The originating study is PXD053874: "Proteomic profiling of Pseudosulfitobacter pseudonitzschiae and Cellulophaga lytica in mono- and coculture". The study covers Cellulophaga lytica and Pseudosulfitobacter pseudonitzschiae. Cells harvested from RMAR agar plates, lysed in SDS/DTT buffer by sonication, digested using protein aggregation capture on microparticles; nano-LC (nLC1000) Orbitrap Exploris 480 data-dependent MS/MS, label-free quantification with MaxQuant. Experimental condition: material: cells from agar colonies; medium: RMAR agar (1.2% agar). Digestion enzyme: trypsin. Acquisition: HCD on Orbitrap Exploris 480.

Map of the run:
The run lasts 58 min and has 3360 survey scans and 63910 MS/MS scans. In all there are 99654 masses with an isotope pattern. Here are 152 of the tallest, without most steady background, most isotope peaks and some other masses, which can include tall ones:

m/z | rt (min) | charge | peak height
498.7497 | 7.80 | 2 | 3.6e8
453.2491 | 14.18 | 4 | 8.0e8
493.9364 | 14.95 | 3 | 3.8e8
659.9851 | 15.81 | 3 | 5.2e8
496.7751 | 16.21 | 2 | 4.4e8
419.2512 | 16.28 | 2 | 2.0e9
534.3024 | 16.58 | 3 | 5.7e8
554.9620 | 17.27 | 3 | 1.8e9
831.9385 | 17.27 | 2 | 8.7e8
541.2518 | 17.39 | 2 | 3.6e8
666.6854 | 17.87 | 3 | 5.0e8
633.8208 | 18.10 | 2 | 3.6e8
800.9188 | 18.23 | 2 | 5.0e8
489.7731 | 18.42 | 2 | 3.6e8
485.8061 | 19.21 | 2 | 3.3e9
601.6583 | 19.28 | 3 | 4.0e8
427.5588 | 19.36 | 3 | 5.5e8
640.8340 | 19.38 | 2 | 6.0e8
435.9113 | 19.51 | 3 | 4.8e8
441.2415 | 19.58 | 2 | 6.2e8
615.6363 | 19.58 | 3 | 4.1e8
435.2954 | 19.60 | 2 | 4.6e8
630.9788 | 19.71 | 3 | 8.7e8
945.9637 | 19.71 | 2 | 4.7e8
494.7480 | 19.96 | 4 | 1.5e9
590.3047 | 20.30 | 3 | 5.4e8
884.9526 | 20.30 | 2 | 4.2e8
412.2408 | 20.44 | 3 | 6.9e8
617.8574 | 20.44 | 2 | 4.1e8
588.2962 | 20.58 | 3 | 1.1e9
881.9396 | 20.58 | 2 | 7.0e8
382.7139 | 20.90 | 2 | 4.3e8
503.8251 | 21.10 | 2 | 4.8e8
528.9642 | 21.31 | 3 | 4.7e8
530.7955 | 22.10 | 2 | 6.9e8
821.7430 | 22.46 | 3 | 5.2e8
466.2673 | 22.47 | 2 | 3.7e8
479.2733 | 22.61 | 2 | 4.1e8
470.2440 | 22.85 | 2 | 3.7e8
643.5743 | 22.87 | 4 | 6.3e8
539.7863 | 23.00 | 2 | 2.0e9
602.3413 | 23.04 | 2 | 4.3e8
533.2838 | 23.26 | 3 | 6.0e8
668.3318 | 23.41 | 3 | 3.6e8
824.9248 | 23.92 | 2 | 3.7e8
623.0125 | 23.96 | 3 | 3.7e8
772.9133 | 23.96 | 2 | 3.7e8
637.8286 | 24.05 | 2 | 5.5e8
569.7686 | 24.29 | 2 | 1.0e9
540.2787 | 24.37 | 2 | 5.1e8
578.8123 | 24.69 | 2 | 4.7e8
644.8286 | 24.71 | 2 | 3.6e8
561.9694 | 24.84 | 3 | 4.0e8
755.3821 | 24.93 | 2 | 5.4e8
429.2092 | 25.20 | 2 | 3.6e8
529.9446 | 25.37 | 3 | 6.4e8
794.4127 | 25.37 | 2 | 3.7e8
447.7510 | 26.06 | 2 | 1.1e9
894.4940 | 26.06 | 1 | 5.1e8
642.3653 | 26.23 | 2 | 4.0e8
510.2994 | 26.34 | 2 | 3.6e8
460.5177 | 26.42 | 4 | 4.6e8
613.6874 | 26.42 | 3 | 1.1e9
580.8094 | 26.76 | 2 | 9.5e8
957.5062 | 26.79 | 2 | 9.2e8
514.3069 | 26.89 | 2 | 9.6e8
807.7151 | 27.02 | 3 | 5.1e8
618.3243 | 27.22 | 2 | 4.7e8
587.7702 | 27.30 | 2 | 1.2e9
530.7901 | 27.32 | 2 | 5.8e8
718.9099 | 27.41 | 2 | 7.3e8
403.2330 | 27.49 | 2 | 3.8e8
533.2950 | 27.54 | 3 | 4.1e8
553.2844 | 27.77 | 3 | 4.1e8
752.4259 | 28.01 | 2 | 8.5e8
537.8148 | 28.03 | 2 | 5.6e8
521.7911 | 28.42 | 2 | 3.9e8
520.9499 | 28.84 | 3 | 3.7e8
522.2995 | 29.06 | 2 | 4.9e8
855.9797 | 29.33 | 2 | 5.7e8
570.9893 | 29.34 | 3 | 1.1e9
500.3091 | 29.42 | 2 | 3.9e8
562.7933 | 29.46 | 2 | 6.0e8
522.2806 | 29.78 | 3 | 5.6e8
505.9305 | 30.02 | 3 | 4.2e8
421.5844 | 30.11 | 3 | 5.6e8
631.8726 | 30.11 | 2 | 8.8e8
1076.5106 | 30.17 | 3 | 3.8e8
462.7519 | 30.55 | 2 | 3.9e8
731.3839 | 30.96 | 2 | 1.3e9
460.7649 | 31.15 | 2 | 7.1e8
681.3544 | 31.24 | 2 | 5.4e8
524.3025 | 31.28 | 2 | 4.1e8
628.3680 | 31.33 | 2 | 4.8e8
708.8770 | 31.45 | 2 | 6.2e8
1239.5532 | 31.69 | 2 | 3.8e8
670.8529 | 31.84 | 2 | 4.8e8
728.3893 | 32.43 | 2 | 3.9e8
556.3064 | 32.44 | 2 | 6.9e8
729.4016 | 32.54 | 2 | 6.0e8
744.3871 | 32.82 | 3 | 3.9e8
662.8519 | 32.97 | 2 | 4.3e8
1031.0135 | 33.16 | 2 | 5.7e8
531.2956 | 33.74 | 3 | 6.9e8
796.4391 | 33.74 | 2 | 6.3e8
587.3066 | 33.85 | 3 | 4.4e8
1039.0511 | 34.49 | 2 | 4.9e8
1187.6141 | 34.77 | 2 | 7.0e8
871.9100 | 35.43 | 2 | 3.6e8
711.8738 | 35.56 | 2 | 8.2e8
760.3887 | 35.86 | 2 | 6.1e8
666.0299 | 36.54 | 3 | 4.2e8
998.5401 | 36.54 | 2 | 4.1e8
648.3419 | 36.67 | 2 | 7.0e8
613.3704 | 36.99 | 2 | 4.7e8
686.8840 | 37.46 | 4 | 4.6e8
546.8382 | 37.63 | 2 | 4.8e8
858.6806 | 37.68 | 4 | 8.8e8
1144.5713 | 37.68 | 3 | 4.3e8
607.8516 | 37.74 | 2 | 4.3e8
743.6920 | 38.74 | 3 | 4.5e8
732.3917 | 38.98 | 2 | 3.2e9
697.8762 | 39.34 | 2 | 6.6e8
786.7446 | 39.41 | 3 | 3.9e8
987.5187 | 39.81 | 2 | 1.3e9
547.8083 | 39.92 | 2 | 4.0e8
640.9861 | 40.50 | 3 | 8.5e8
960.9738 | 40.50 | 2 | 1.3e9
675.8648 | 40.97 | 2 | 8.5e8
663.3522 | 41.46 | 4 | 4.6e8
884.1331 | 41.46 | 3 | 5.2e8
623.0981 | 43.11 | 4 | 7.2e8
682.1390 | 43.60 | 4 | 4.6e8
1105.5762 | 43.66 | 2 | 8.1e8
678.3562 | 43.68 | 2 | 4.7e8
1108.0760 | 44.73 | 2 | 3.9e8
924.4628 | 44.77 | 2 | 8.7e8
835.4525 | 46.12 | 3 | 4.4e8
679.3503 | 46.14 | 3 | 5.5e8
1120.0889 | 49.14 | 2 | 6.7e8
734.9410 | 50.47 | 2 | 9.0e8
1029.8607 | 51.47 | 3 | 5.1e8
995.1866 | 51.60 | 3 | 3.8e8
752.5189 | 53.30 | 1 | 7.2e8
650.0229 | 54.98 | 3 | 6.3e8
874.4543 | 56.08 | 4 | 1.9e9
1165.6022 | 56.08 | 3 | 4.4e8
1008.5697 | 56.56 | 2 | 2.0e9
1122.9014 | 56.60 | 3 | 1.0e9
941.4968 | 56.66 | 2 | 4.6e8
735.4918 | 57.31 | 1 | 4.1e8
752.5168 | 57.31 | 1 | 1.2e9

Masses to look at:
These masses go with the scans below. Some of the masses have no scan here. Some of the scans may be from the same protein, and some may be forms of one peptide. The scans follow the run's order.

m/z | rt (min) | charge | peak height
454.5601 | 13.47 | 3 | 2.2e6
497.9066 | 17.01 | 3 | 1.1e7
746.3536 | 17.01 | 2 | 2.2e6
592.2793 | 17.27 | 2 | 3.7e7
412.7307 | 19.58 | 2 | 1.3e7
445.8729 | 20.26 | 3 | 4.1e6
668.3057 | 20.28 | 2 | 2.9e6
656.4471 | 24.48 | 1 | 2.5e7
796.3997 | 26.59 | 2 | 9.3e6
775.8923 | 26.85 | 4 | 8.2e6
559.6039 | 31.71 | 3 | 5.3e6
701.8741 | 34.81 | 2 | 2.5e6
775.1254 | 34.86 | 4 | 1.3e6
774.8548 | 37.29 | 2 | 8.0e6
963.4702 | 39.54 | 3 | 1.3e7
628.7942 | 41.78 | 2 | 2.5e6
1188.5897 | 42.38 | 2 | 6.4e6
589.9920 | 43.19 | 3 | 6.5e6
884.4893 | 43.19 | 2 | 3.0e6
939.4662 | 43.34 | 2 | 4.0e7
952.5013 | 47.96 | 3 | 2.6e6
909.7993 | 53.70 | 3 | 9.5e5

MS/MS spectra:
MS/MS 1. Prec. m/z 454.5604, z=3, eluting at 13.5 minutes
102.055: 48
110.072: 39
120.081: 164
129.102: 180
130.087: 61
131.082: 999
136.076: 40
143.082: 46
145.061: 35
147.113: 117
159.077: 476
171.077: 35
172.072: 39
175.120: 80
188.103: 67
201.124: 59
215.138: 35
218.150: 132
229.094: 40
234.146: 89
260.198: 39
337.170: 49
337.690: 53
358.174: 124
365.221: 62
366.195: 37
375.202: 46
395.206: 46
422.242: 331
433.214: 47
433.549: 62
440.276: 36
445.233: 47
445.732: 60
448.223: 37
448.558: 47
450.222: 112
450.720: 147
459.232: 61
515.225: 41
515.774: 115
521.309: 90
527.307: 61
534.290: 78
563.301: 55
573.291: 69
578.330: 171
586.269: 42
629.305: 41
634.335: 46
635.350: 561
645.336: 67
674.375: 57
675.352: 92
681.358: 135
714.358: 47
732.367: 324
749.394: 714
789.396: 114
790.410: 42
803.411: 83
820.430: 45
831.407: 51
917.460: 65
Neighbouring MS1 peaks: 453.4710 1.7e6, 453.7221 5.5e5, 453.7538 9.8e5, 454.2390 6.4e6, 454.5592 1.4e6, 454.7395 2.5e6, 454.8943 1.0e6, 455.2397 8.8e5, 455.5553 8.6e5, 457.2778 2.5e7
Leading candidate: NTDLQDFSHKR via the M+1 peak
Confidence: near certain
Close rivals: -
From: Galactose-1-phosphate uridylyltransferase (Celly_2360, F0RGX4)
Peak identities:
  110.072 imm(H)
  120.081 imm(F)
  175.120 y1
  188.103 a2
  337.690 y5(2+)
  395.206 y6(2+)
  440.276 y3
  448.223 p-18(3+)
  448.558 p-17(3+)
  450.222 y7-18(2+)
  450.720 y7-17(2+)
  459.232 y7(2+)
  515.774 y8(2+)
  527.307 y4
  573.291 y9(2+)
  674.375 y5
  789.396 y6
  917.460 y7

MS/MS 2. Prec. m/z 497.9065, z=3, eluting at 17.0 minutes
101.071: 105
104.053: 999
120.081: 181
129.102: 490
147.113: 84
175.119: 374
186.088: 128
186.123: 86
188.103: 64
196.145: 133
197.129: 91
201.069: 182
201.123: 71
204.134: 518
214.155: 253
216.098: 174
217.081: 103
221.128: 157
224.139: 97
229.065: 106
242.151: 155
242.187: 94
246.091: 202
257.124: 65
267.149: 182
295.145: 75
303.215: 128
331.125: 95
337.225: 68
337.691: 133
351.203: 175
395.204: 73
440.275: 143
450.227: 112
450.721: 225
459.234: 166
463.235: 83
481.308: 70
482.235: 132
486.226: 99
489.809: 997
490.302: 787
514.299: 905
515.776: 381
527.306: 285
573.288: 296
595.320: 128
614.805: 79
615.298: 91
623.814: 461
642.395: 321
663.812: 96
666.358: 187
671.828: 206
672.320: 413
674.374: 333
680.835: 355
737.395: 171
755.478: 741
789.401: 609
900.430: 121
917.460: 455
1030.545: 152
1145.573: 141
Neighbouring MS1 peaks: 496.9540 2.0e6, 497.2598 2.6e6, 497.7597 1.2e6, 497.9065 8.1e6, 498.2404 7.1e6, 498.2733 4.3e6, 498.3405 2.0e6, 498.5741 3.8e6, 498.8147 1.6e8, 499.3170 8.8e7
Leading candidate: MNTDLQDFSHKR
Confidence: near certain
Close rivals: -
From: Galactose-1-phosphate uridylyltransferase (Celly_2360, F0RGX4)
Peak identities:
  101.071 imm(Q)
  104.053 imm(M)
  120.081 imm(F)
  175.119 y1
  188.103 internal NT-28
  214.155 internal LQ-28
  216.098 internal NT
  217.081 internal TD
  229.065 b2-17
  242.151 internal LQ
  246.091 b2
  303.215 y2
  331.125 internal NTD
  337.691 y5(2+)
  395.204 y6(2+)
  440.275 y3
  450.227 y7-18(2+)
  450.721 y7-17(2+)
  459.234 y7(2+)
  515.776 y8(2+)
  527.306 y4
  573.288 y9(2+)
  614.805 y10-18(2+)
  615.298 y10-17(2+)
  623.814 y10(2+)
  671.828 y11-18(2+)
  672.320 y11-17(2+)
  674.374 y5
  680.835 y11(2+)
  789.401 y6
  900.430 y7-17
  917.460 y7
  1030.545 y8
  1145.573 y9

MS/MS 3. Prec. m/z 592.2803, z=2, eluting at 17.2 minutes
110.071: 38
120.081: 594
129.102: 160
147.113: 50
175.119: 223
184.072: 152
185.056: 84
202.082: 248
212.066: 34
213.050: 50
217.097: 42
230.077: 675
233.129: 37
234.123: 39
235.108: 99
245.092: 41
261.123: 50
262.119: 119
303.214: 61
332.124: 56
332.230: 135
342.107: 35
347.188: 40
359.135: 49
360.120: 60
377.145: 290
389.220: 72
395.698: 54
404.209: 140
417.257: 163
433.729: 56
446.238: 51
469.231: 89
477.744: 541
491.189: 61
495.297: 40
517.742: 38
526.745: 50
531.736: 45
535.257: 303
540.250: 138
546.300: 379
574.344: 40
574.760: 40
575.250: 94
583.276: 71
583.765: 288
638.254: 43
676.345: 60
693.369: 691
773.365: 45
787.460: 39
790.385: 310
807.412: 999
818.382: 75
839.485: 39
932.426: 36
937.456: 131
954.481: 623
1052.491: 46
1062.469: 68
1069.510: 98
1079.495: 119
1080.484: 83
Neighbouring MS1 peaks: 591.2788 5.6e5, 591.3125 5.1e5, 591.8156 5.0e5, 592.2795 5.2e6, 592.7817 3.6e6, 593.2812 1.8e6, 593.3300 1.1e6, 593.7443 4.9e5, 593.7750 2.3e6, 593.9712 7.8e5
Leading candidate: unidentified

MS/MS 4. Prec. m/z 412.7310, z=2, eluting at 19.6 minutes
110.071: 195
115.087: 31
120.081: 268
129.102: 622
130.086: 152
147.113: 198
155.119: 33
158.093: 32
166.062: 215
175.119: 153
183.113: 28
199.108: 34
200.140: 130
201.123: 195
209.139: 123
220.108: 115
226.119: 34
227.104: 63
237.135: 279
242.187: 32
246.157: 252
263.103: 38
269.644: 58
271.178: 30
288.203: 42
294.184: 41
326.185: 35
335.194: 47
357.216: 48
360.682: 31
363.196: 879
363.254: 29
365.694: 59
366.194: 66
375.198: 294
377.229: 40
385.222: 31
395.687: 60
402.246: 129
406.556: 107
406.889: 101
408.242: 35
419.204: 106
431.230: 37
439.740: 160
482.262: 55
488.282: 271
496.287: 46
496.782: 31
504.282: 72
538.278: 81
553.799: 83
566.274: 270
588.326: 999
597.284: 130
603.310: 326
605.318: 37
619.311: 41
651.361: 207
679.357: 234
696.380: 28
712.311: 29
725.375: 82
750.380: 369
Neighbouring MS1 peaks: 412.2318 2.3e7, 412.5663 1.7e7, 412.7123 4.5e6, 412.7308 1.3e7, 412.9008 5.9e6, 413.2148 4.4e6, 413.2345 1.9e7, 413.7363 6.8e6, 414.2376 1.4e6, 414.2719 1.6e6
Leading candidate: not identified

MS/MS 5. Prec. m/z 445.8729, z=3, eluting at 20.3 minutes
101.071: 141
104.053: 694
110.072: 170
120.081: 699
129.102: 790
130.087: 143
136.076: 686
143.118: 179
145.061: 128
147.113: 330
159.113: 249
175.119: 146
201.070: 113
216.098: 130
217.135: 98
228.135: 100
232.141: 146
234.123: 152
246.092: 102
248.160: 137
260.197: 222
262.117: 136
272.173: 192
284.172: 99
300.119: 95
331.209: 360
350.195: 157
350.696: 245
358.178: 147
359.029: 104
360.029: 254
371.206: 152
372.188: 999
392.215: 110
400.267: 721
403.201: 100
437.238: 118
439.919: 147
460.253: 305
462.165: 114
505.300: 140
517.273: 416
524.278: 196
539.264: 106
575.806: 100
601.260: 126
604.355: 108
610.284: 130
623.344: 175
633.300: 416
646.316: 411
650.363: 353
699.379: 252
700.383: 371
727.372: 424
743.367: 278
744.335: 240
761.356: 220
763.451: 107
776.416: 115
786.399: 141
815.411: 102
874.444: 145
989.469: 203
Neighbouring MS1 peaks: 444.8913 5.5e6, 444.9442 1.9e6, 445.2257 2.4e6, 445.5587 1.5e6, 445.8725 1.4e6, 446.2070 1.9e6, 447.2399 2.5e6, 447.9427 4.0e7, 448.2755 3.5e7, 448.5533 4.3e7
Against scan 2, this peptide measures about 156.10 Da lighter. The peaks in common include that scan's b2. Shifted by that mass: scan 2's y2 to 147.113 (y1 here), y3 to 284.172 (y2 here), y4 to 371.206 (y3 here), y6 to 633.300 (y5 here), y7 to 761.356 (y6 here).
Leading candidate: MNTDLQDFSHK
Confidence: near certain
Close rivals: -
From: Galactose-1-phosphate uridylyltransferase (Celly_2360, F0RGX4)
Peak identities:
  101.071 imm(Q)
  104.053 imm(M)
  110.072 imm(H)
  120.081 imm(F)
  129.102 y1-18
  130.087 y1-17
  147.113 y1
  246.092 b2
  284.172 y2
  371.206 y3
  462.165 b4
  633.300 y5
  744.335 y6-17
  761.356 y6
  874.444 y7
  989.469 y8

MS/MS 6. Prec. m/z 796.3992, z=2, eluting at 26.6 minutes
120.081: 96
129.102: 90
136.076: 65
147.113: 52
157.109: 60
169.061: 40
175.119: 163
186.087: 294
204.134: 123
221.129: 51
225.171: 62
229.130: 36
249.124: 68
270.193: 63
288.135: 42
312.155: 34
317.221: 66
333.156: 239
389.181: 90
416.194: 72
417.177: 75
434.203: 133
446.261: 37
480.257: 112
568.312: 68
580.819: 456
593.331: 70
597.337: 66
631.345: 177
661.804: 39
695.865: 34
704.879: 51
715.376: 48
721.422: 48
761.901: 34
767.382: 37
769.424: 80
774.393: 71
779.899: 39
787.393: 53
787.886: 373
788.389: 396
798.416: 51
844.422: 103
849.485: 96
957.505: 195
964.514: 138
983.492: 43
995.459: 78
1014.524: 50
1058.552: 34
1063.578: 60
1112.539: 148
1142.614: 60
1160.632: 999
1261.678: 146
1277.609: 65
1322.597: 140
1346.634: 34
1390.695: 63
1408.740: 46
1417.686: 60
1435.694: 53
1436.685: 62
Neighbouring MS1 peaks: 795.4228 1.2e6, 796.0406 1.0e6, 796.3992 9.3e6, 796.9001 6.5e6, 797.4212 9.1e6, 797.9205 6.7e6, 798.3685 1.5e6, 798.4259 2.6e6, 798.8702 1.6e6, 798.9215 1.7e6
Leading candidate: none found

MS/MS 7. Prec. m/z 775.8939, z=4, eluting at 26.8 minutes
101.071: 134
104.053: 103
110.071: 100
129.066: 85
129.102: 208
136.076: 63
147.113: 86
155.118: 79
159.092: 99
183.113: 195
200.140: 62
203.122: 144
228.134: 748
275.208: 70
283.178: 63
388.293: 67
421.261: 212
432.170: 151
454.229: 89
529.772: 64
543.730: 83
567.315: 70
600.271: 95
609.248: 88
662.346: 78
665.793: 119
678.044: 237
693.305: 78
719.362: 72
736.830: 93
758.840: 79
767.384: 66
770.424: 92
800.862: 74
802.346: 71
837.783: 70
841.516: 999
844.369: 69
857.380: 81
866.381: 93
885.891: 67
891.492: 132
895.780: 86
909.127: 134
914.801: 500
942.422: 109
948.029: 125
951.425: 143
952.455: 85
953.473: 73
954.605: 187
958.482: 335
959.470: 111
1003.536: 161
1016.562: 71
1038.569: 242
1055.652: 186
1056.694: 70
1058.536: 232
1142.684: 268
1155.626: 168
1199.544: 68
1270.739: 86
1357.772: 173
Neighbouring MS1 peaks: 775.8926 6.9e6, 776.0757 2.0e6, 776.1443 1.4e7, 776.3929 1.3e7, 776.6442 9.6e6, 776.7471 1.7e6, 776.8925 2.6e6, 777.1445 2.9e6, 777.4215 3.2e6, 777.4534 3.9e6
Leading candidate: GAVMGC[+71.0371]SNPHPHGQIWSQSTLPNEILKK
Confidence: very likely
Close rivals: -
From: Galactose-1-phosphate uridylyltransferase (Celly_2360, F0RGX4)
Peak identities:
  101.071 a2
  104.053 imm(M)
  110.071 imm(H)
  129.066 b2
  129.102 y1-18
  147.113 y1
  159.092 imm(W)
  200.140 a3
  228.134 b3
  275.208 y2
  388.293 y3
  421.261 y7(2+)
  454.229 internal LPNE
  567.315 internal PNEIL
  719.362 internal PHGQIW
  837.783 y22(3+)
  841.516 y7
  914.801 y24(3+)
  954.605 y8
  958.482 y25(3+)
  1038.569 y18(2+)
  1055.652 y9
  1142.684 y10
  1155.626 y20(2+)
  1270.739 y11
  1357.772 y12

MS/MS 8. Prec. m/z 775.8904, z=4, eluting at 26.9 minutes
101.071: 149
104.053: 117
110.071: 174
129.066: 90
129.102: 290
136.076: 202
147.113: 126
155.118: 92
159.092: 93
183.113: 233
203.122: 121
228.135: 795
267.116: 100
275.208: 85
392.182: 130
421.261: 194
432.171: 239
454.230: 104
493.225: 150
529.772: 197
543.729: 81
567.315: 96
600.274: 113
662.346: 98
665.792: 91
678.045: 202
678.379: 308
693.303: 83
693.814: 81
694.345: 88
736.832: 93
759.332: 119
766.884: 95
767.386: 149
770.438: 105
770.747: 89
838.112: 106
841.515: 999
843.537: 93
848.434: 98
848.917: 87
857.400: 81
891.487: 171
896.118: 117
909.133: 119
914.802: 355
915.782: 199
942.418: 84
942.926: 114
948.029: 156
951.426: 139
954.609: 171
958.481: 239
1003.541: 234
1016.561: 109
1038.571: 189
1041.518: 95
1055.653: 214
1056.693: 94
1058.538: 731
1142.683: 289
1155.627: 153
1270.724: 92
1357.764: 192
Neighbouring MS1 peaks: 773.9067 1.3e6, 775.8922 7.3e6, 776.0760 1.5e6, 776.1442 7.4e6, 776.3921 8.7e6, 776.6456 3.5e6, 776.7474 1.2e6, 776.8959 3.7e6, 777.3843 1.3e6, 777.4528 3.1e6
The same precursor as scan 7 and at about the same time. The peaks in common include that scan's y9, y10, y11, y12, y18(2+), y20(2+), y24(3+) and y25(3+).
Leading candidate: GAVMGC[+71.0371]SNPHPHGQIWSQSTLPNEILKK
Confidence: very likely
Close rivals: -
From: Galactose-1-phosphate uridylyltransferase (Celly_2360, F0RGX4)
Peak identities:
  101.071 a2
  104.053 imm(M)
  110.071 imm(H)
  129.066 b2
  129.102 y1-18
  147.113 y1
  159.092 imm(W)
  228.135 b3
  275.208 y2
  421.261 y7(2+)
  454.230 internal LPNE
  567.315 internal PNEIL
  770.747 y20(3+)
  841.515 y7
  914.802 y24(3+)
  954.609 y8
  958.481 y25(3+)
  1038.571 y18(2+)
  1055.653 y9
  1142.683 y10
  1155.627 y20(2+)
  1270.724 y11
  1357.764 y12

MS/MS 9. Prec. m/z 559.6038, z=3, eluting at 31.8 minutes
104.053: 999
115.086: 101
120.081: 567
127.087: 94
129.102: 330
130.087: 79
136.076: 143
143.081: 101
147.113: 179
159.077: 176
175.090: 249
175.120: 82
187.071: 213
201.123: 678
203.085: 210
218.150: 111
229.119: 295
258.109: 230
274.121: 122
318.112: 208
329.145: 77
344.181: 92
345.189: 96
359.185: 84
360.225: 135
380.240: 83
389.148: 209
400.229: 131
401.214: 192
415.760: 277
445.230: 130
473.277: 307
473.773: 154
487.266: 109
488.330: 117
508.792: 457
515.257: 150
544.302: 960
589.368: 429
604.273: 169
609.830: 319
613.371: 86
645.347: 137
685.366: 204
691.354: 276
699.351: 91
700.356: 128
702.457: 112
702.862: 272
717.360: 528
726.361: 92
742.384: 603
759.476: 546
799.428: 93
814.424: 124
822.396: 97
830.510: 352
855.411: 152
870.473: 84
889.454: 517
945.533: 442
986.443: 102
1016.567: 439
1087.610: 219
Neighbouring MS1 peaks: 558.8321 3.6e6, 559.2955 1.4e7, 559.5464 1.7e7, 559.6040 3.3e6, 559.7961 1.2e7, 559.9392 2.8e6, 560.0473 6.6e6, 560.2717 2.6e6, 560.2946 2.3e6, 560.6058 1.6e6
Leading candidate: KFMVGYEMFGSPQR
Confidence: very likely
Close rivals: -
From: Galactose-1-phosphate uridylyltransferase (Celly_2360, F0RGX4)
Peak identities:
  104.053 imm(M)
  120.081 imm(F)
  136.076 imm(Y)
  175.120 y1
  400.229 y3
  487.266 y4
  691.354 y6
  726.361 b6
  822.396 y7
  855.411 b7
  986.443 b8
Another precursor seems to contribute: DIFGGLNPER/2 at m/z 559.29, with b2 229.119, y3 401.214, y4 515.257, y6 685.366, b7 717.360, y7 742.384, y8 889.454

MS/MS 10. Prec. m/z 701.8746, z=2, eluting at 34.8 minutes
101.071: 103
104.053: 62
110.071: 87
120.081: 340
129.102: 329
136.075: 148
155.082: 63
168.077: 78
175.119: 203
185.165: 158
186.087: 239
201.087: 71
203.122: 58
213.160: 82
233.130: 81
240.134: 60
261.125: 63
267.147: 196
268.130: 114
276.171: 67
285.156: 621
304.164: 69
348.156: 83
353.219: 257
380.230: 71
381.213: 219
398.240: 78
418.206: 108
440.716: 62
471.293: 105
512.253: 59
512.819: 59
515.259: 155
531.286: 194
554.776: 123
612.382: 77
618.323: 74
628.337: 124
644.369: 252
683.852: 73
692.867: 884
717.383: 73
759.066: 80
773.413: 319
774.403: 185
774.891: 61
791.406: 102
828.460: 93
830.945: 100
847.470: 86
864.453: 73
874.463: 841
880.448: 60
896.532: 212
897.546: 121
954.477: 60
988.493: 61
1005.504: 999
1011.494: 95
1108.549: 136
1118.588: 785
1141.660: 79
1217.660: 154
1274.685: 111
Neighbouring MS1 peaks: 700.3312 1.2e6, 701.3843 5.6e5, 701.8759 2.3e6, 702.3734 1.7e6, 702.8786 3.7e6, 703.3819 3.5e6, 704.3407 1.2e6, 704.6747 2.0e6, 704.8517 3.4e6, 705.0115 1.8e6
Leading candidate: QGVIMTEILQDR
Confidence: near certain
Close rivals: -
From: ABC transporter substrate-binding protein (JQX14_18420, A0A9Q2S1T0, Pseudosulfitobacter pseudonitzschiae)
Peak identities:
  101.071 a1
  104.053 imm(M)
  168.077 b2-18
  175.119 y1
  185.165 internal VI-28
  186.087 b2
  213.160 internal VI
  267.147 b3-18
  268.130 b3-17
  285.156 b3
  380.230 b4-18
  381.213 b4-17
  398.240 b4
  418.206 y3
  512.253 b5-17
  531.286 y4
  644.369 y5
  692.867 p-18(2+)
  773.413 y6
  874.463 y7
  1005.504 y8
  1118.588 y9
  1217.660 y10
  1274.685 y11

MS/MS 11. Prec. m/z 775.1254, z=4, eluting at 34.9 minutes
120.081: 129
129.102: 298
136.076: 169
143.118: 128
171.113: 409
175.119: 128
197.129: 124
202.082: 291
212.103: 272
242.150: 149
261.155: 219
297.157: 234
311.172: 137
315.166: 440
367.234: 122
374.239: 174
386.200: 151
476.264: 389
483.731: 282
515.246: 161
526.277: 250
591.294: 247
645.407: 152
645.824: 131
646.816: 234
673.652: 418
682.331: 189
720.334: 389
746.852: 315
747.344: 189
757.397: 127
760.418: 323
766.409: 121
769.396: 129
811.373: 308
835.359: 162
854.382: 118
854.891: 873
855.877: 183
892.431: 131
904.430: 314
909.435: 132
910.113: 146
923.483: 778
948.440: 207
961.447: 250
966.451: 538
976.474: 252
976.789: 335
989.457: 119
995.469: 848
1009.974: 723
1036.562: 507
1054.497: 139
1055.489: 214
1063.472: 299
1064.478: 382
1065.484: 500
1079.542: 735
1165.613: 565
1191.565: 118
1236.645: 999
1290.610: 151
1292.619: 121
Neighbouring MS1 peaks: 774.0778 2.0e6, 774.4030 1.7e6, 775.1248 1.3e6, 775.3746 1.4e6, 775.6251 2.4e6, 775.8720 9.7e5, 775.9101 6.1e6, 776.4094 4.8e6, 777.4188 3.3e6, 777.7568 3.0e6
Leading candidate: none found
Several fragments fit a peptide of similar m/z: NSIAELYDTGIIGGK/2 at m/z 775.90, with b2 202.082, y3 261.155, b3 315.166, y4 374.239, b4 386.200, b5 515.246, y8 760.418, y9 923.483, y10 1036.562, y11 1165.613, y12 1236.645

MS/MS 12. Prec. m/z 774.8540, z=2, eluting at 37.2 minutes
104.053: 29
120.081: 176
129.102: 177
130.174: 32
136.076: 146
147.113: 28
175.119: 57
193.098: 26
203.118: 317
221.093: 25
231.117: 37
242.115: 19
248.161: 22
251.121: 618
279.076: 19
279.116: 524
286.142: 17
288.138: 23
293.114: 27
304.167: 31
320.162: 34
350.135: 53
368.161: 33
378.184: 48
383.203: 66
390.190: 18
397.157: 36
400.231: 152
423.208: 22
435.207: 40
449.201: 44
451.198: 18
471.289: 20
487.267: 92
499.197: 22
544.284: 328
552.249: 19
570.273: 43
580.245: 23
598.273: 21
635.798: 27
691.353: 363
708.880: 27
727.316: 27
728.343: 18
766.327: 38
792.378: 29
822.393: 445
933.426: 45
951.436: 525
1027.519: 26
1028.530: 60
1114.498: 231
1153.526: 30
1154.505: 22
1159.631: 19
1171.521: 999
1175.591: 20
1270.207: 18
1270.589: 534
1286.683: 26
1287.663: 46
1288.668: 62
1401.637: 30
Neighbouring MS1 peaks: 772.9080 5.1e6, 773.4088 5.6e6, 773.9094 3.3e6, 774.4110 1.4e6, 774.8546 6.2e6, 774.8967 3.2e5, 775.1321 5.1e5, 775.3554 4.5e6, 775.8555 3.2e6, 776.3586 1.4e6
Relative to scan 9, this peptide measures about 128.10 Da lighter. Shared peaks include scan 9's y1, y3, y4, y6 and y7. Shifted by that mass: scan 9's b6 to 598.273 (b5 here), b7 to 727.316 (b6 here).
Leading candidate: FMVGYEMFGSPQR
Confidence: near certain
Close rivals: -
From: Galactose-1-phosphate uridylyltransferase (Celly_2360, F0RGX4)
Peak identities:
  104.053 imm(M)
  120.081 imm(F)
  136.076 imm(Y)
  175.119 y1
  193.098 internal GY-28
  221.093 internal GY
  231.117 internal MV
  242.115 internal GSP
  251.121 a2
  279.116 b2
  288.138 internal MVG
  293.114 internal YE
  320.162 internal VGY
  350.135 internal GYE
  378.184 b3
  383.203 y3-17
  400.231 y3
  435.207 b4
  449.201 internal VGYE
  451.198 internal MVGY
  487.267 y4
  544.284 y5
  570.273 a5
  598.273 b5
  635.798 y11(2+)
  691.353 y6
  727.316 b6
  822.393 y7
  933.426 y8-18
  951.436 y8
  1114.498 y9
  1154.505 y10-17
  1171.521 y10
  1270.589 y11
  1401.637 y12

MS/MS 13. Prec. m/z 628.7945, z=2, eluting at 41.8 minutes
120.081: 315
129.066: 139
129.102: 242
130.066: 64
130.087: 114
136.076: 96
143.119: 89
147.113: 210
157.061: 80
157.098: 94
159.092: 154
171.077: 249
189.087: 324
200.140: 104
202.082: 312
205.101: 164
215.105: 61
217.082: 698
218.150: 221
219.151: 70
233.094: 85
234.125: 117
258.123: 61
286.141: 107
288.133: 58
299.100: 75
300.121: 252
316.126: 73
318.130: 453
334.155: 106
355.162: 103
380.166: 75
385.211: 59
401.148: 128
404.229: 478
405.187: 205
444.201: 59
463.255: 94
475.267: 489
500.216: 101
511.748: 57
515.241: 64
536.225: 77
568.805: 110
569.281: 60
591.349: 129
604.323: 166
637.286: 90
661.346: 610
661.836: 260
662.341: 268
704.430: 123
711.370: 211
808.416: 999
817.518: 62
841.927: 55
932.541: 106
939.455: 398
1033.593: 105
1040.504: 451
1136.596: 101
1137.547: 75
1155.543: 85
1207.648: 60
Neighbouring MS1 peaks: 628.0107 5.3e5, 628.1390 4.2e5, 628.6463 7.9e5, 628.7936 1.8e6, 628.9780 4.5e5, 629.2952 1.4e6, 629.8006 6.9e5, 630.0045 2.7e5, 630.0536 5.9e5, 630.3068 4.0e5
Leading candidate: TDTMFWAWAK
Confidence: near certain
Close rivals: -
From: Alpha/beta hydrolase fold protein (Celly_2457, F0RHK8)
Peak identities:
  120.081 imm(F)
  129.102 y1-18
  130.087 y1-17
  147.113 y1
  159.092 imm(W)
  189.087 a2
  200.140 y2-18
  205.101 internal TM-28
  217.082 b2
  218.150 y2
  219.151 y2+i
  233.094 internal TM
  258.123 internal WA
  300.121 b3-18
  318.130 b3
  334.155 internal FW
  380.166 internal TMF
  404.229 y3
  444.201 internal WAW
  475.267 y4
  511.748 y8-18(2+)
  515.241 internal WAWA
  661.346 y5
  808.416 y6
  939.455 y7
  1040.504 y8

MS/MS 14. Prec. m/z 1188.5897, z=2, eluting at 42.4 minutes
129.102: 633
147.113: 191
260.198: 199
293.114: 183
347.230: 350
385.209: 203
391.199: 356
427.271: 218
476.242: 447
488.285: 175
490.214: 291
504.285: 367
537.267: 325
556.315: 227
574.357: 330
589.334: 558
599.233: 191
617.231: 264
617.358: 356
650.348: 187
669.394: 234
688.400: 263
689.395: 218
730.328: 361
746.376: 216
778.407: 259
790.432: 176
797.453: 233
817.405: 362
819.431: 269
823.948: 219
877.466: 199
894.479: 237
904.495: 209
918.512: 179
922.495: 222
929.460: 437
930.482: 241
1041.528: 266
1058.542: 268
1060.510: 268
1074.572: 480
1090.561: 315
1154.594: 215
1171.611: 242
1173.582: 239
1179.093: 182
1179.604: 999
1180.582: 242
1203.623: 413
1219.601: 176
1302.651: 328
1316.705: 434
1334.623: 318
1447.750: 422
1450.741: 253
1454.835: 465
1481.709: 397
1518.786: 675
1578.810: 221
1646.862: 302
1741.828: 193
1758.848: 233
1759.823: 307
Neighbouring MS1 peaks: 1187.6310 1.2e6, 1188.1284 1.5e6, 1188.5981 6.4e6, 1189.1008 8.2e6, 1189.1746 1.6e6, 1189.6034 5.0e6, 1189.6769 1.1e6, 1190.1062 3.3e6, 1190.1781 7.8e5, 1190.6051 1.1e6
Leading candidate: EYVELGSNDTINYVQIFENK via the M+1 peak
Confidence: likely
Close rivals: -
From: Galactose-1-phosphate uridylyltransferase (Celly_2360, F0RGX4), if the peptide is right
Peak identities:
  129.102 y1-18
  147.113 y1
  293.114 b2
  537.267 y4
  650.348 y5
  778.407 y6
  877.466 y7
  1154.594 y9
  1741.828 y15

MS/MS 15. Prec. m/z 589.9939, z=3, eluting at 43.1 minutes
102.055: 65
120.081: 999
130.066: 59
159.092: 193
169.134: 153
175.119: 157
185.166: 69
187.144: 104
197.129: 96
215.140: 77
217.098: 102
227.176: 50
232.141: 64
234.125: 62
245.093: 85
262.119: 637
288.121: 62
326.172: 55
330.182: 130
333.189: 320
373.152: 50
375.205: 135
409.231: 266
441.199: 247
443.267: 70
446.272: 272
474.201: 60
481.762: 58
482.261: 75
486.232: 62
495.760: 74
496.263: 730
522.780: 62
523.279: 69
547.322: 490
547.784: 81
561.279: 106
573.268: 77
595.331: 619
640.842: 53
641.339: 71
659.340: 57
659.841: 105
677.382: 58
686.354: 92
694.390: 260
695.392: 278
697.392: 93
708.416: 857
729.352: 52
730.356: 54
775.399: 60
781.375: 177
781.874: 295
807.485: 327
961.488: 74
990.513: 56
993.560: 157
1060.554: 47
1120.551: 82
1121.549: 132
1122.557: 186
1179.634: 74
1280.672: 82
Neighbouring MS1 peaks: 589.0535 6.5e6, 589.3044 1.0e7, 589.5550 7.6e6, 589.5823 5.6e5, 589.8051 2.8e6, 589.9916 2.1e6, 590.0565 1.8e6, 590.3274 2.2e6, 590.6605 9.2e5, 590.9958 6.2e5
Leading candidate: FNILTGEWVLVSPHR
Confidence: near certain
Close rivals: -
From: Galactose-1-phosphate uridylyltransferase (Celly_2360, F0RGX4)
Peak identities:
  102.055 imm(E)
  120.081 imm(F)
  159.092 imm(W)
  175.119 y1
  187.144 internal LT-28
  197.129 internal LT-18
  215.140 internal LT
  227.176 internal IL
  234.125 a2
  245.093 b2-17
  262.119 b2
  288.121 internal TGE
  373.152 internal GEW
  375.205 b3
  409.231 y3
  474.201 internal TGEW
  496.263 y4
  595.331 y5
  640.842 y11(2+)
  641.339 y11(2+)+i
  697.392 y12(2+)
  708.416 y6
  775.399 b7
  807.485 y7
  961.488 b8
  993.560 y8
  1060.554 b9
  1179.634 y10
  1280.672 y11

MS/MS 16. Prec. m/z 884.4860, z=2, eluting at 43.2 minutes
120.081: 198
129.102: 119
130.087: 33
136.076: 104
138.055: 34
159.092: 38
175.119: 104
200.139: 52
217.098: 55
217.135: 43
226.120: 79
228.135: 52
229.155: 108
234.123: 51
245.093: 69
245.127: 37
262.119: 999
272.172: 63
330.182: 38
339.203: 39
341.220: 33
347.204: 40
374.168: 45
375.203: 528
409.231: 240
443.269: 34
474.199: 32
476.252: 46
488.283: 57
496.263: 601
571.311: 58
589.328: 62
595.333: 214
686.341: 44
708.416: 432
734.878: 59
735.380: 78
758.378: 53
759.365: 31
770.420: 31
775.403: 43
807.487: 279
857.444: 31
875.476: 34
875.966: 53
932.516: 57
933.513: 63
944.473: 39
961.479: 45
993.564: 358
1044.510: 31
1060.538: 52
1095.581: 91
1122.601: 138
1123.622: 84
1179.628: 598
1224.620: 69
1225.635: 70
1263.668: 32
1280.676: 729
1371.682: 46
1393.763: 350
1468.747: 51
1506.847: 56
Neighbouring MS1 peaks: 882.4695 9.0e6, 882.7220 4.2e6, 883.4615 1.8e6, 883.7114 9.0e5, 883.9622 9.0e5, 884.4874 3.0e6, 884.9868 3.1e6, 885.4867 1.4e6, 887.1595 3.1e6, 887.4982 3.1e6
Same neutral mass as scan 15, at another charge and at about the same time. The peaks in common include scan 15's y3, y4, y5, y6, y7, y8, y10 and y11.
Leading candidate: FNILTGEWVLVSPHR
Confidence: near certain
Close rivals: -
From: Galactose-1-phosphate uridylyltransferase (Celly_2360, F0RGX4)
Peak identities:
  120.081 imm(F)
  159.092 imm(W)
  175.119 y1
  200.139 internal NI-28
  228.135 internal NI
  234.123 a2
  245.093 b2-17
  262.119 b2
  341.220 internal NIL
  347.204 a3
  375.203 b3
  409.231 y3
  474.199 internal TGEW
  488.283 b4
  496.263 y4
  595.333 y5
  708.416 y6
  758.378 b7-17
  775.403 b7
  807.487 y7
  875.476 p-18(2+)
  875.966 p-17(2+)
  961.479 b8
  993.564 y8
  1060.538 b9
  1122.601 y9
  1179.628 y10
  1280.676 y11
  1393.763 y12
  1506.847 y13

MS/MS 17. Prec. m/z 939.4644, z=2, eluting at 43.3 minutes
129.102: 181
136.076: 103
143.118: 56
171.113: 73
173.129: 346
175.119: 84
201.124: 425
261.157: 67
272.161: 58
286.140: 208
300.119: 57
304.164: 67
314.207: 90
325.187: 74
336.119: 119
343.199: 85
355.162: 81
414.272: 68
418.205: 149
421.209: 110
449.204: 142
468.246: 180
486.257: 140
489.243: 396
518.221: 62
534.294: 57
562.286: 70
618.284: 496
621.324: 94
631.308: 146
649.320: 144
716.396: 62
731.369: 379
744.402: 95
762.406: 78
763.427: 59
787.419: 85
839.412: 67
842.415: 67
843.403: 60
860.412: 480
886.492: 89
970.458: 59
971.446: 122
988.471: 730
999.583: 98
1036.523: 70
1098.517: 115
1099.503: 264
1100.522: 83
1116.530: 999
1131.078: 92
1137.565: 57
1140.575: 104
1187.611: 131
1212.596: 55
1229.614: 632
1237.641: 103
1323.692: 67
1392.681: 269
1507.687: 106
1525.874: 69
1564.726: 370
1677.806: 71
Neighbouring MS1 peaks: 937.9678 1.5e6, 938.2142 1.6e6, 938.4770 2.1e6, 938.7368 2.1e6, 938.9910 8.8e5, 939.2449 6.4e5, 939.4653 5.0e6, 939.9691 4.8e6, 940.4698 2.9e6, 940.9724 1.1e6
Leading candidate: SLLGDYLQQEIEANER
Confidence: near certain
Close rivals: -
From: Galactose-1-phosphate uridylyltransferase (Celly_2360, F0RGX4)
Peak identities:
  136.076 imm(Y)
  143.118 internal LG-28
  171.113 internal LG
  173.129 a2
  175.119 y1
  201.124 b2
  286.140 internal LGD
  304.164 y2
  314.207 b3
  336.119 internal GDY
  418.205 y3
  449.204 internal LGDY
  468.246 b5-18
  486.257 b5
  489.243 y4
  618.284 y5
  621.324 a6
  631.308 b6-18
  649.320 b6
  731.369 y6
  762.406 b7
  839.412 y14(2+)
  860.412 y7
  970.458 y8-18
  971.446 y8-17
  988.471 y8
  1098.517 y9-18
  1099.503 y9-17
  1116.530 y9
  1212.596 y10-17
  1229.614 y10
  1392.681 y11
  1564.726 y13
  1677.806 y14

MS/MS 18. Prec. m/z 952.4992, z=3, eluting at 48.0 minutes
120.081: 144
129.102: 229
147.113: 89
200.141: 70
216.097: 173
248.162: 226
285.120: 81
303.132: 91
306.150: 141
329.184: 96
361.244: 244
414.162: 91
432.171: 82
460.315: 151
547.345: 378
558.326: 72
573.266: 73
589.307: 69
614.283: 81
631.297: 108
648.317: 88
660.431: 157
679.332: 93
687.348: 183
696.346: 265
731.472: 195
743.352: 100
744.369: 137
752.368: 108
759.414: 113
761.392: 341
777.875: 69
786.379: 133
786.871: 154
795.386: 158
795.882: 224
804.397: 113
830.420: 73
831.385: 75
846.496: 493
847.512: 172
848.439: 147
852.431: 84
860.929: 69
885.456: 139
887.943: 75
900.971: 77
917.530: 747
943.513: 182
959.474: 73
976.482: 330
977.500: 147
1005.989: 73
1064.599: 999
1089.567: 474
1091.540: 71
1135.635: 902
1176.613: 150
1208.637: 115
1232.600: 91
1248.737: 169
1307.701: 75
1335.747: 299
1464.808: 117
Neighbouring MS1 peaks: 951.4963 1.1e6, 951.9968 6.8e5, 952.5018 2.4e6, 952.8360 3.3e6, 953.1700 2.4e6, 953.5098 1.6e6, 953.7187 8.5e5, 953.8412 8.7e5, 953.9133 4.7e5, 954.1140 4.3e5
Leading candidate: KQYNNISQISNTESLAFADAISVITK
Confidence: near certain
Close rivals: -
From: Galactose-1-phosphate uridylyltransferase (Celly_2360, F0RGX4)
Peak identities:
  120.081 imm(F)
  129.102 y1-18
  147.113 y1
  216.097 internal SQ
  248.162 y2
  285.120 internal SNT-18
  303.132 internal SNT
  329.184 internal ISQ
  361.244 y3
  432.171 internal SNTE
  460.315 y4
  547.345 y5
  648.317 b5
  660.431 y6
  687.348 b12-18(2+)
  696.346 b12(2+)
  731.472 y7
  744.369 b6-17
  752.368 b13-17(2+)
  761.392 b6
  795.386 b14-18(2+)
  795.882 b14-17(2+)
  804.397 b14(2+)
  830.420 b7-18
  831.385 b7-17
  846.496 y8
  848.439 b7
  852.431 b15-17(2+)
  860.929 b15(2+)
  887.943 b16-17(2+)
  917.530 y9
  959.474 b8-17
  976.482 b8
  1064.599 y10
  1089.567 b9
  1135.635 y11
  1176.613 b10
  1248.737 y12
  1335.747 y13
  1464.808 y14

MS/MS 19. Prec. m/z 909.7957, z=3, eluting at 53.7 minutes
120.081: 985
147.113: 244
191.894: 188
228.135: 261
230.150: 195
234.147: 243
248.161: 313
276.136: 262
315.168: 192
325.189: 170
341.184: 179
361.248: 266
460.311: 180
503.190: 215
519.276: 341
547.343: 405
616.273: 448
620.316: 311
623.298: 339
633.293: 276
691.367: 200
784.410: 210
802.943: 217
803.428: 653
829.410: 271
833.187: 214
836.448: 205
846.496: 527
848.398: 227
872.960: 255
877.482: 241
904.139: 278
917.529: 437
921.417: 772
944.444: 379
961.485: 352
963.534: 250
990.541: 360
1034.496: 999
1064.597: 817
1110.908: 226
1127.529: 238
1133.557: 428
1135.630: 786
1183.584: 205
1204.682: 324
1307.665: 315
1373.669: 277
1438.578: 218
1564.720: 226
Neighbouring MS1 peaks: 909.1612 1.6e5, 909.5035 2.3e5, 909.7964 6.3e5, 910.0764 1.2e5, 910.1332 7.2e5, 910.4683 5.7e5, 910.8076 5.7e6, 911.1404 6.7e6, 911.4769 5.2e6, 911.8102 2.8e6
Against scan 18, this peptide measures about 128.11 Da lighter. Shared peaks include scan 18's y2, y3, y4, y5, y8, y9, y10 and y11. Moved by the same mass: scan 18's b6 to 633.293 (b5 here).
Leading candidate: QYNNISQISNTESLAFADAISVITK
Confidence: very likely
Close rivals: -
From: Galactose-1-phosphate uridylyltransferase (Celly_2360, F0RGX4)
Peak identities:
  120.081 imm(F)
  147.113 y1
  228.135 internal NI
  230.150 y2-18
  248.161 y2
  315.168 internal NIS
  361.248 y3
  460.311 y4
  503.190 b4-17
  547.343 y5
  616.273 b5-17
  633.293 b5
  846.496 y8
  848.398 b7
  904.139 p-17(3+)
  917.529 y9
  944.444 b8-17
  961.485 b8
  1064.597 y10
  1135.630 y11

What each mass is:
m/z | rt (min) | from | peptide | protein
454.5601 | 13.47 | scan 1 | NTDLQDFSHKR via the M+1 peak | Galactose-1-phosphate uridylyltransferase (F0RGX4)
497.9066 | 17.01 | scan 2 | MNTDLQDFSHKR | Galactose-1-phosphate uridylyltransferase (F0RGX4)
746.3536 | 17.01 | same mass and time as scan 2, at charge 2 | MNTDLQDFSHKR | Galactose-1-phosphate uridylyltransferase (F0RGX4)
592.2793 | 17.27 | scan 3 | no label | -
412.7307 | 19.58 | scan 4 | no label | -
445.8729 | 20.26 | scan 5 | MNTDLQDFSHK | Galactose-1-phosphate uridylyltransferase (F0RGX4)
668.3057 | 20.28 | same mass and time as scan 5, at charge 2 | MNTDLQDFSHK | Galactose-1-phosphate uridylyltransferase (F0RGX4)
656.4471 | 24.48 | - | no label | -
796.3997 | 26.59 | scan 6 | no label | -
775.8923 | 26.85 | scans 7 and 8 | GAVMGC[+71.0371]SNPHPHGQIWSQSTLPNEILKK | Galactose-1-phosphate uridylyltransferase (F0RGX4)
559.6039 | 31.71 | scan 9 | KFMVGYEMFGSPQR | Galactose-1-phosphate uridylyltransferase (F0RGX4)
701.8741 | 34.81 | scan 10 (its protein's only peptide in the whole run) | QGVIMTEILQDR | ABC transporter substrate-binding protein (A0A9Q2S1T0) (rests on one peptide)
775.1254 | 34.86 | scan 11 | no label | -
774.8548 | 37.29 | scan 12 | FMVGYEMFGSPQR | Galactose-1-phosphate uridylyltransferase (F0RGX4)
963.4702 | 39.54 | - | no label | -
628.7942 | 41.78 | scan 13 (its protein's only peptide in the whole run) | TDTMFWAWAK | Alpha/beta hydrolase fold protein (F0RHK8) (rests on one peptide)
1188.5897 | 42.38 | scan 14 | EYVELGSNDTINYVQIFENK via the M+1 peak (uncertain) | Galactose-1-phosphate uridylyltransferase (F0RGX4), if the peptide is right
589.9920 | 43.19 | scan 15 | FNILTGEWVLVSPHR | Galactose-1-phosphate uridylyltransferase (F0RGX4)
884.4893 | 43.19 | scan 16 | FNILTGEWVLVSPHR | Galactose-1-phosphate uridylyltransferase (F0RGX4)
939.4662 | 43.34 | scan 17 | SLLGDYLQQEIEANER | Galactose-1-phosphate uridylyltransferase (F0RGX4)
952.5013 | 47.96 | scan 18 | KQYNNISQISNTESLAFADAISVITK | Galactose-1-phosphate uridylyltransferase (F0RGX4)
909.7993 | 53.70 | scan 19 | QYNNISQISNTESLAFADAISVITK | Galactose-1-phosphate uridylyltransferase (F0RGX4)

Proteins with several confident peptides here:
- Scans 1, 2, 5, 7, 8, 9, 12, 15, 16, 17, 18 and 19: 10 peptides of Galactose-1-phosphate uridylyltransferase (Celly_2360, F0RGX4). These scans cover residues 1-27, 155-182, 196-211, 239-264 and 311-324 of its 339 residues. Scan 14 may belong here too.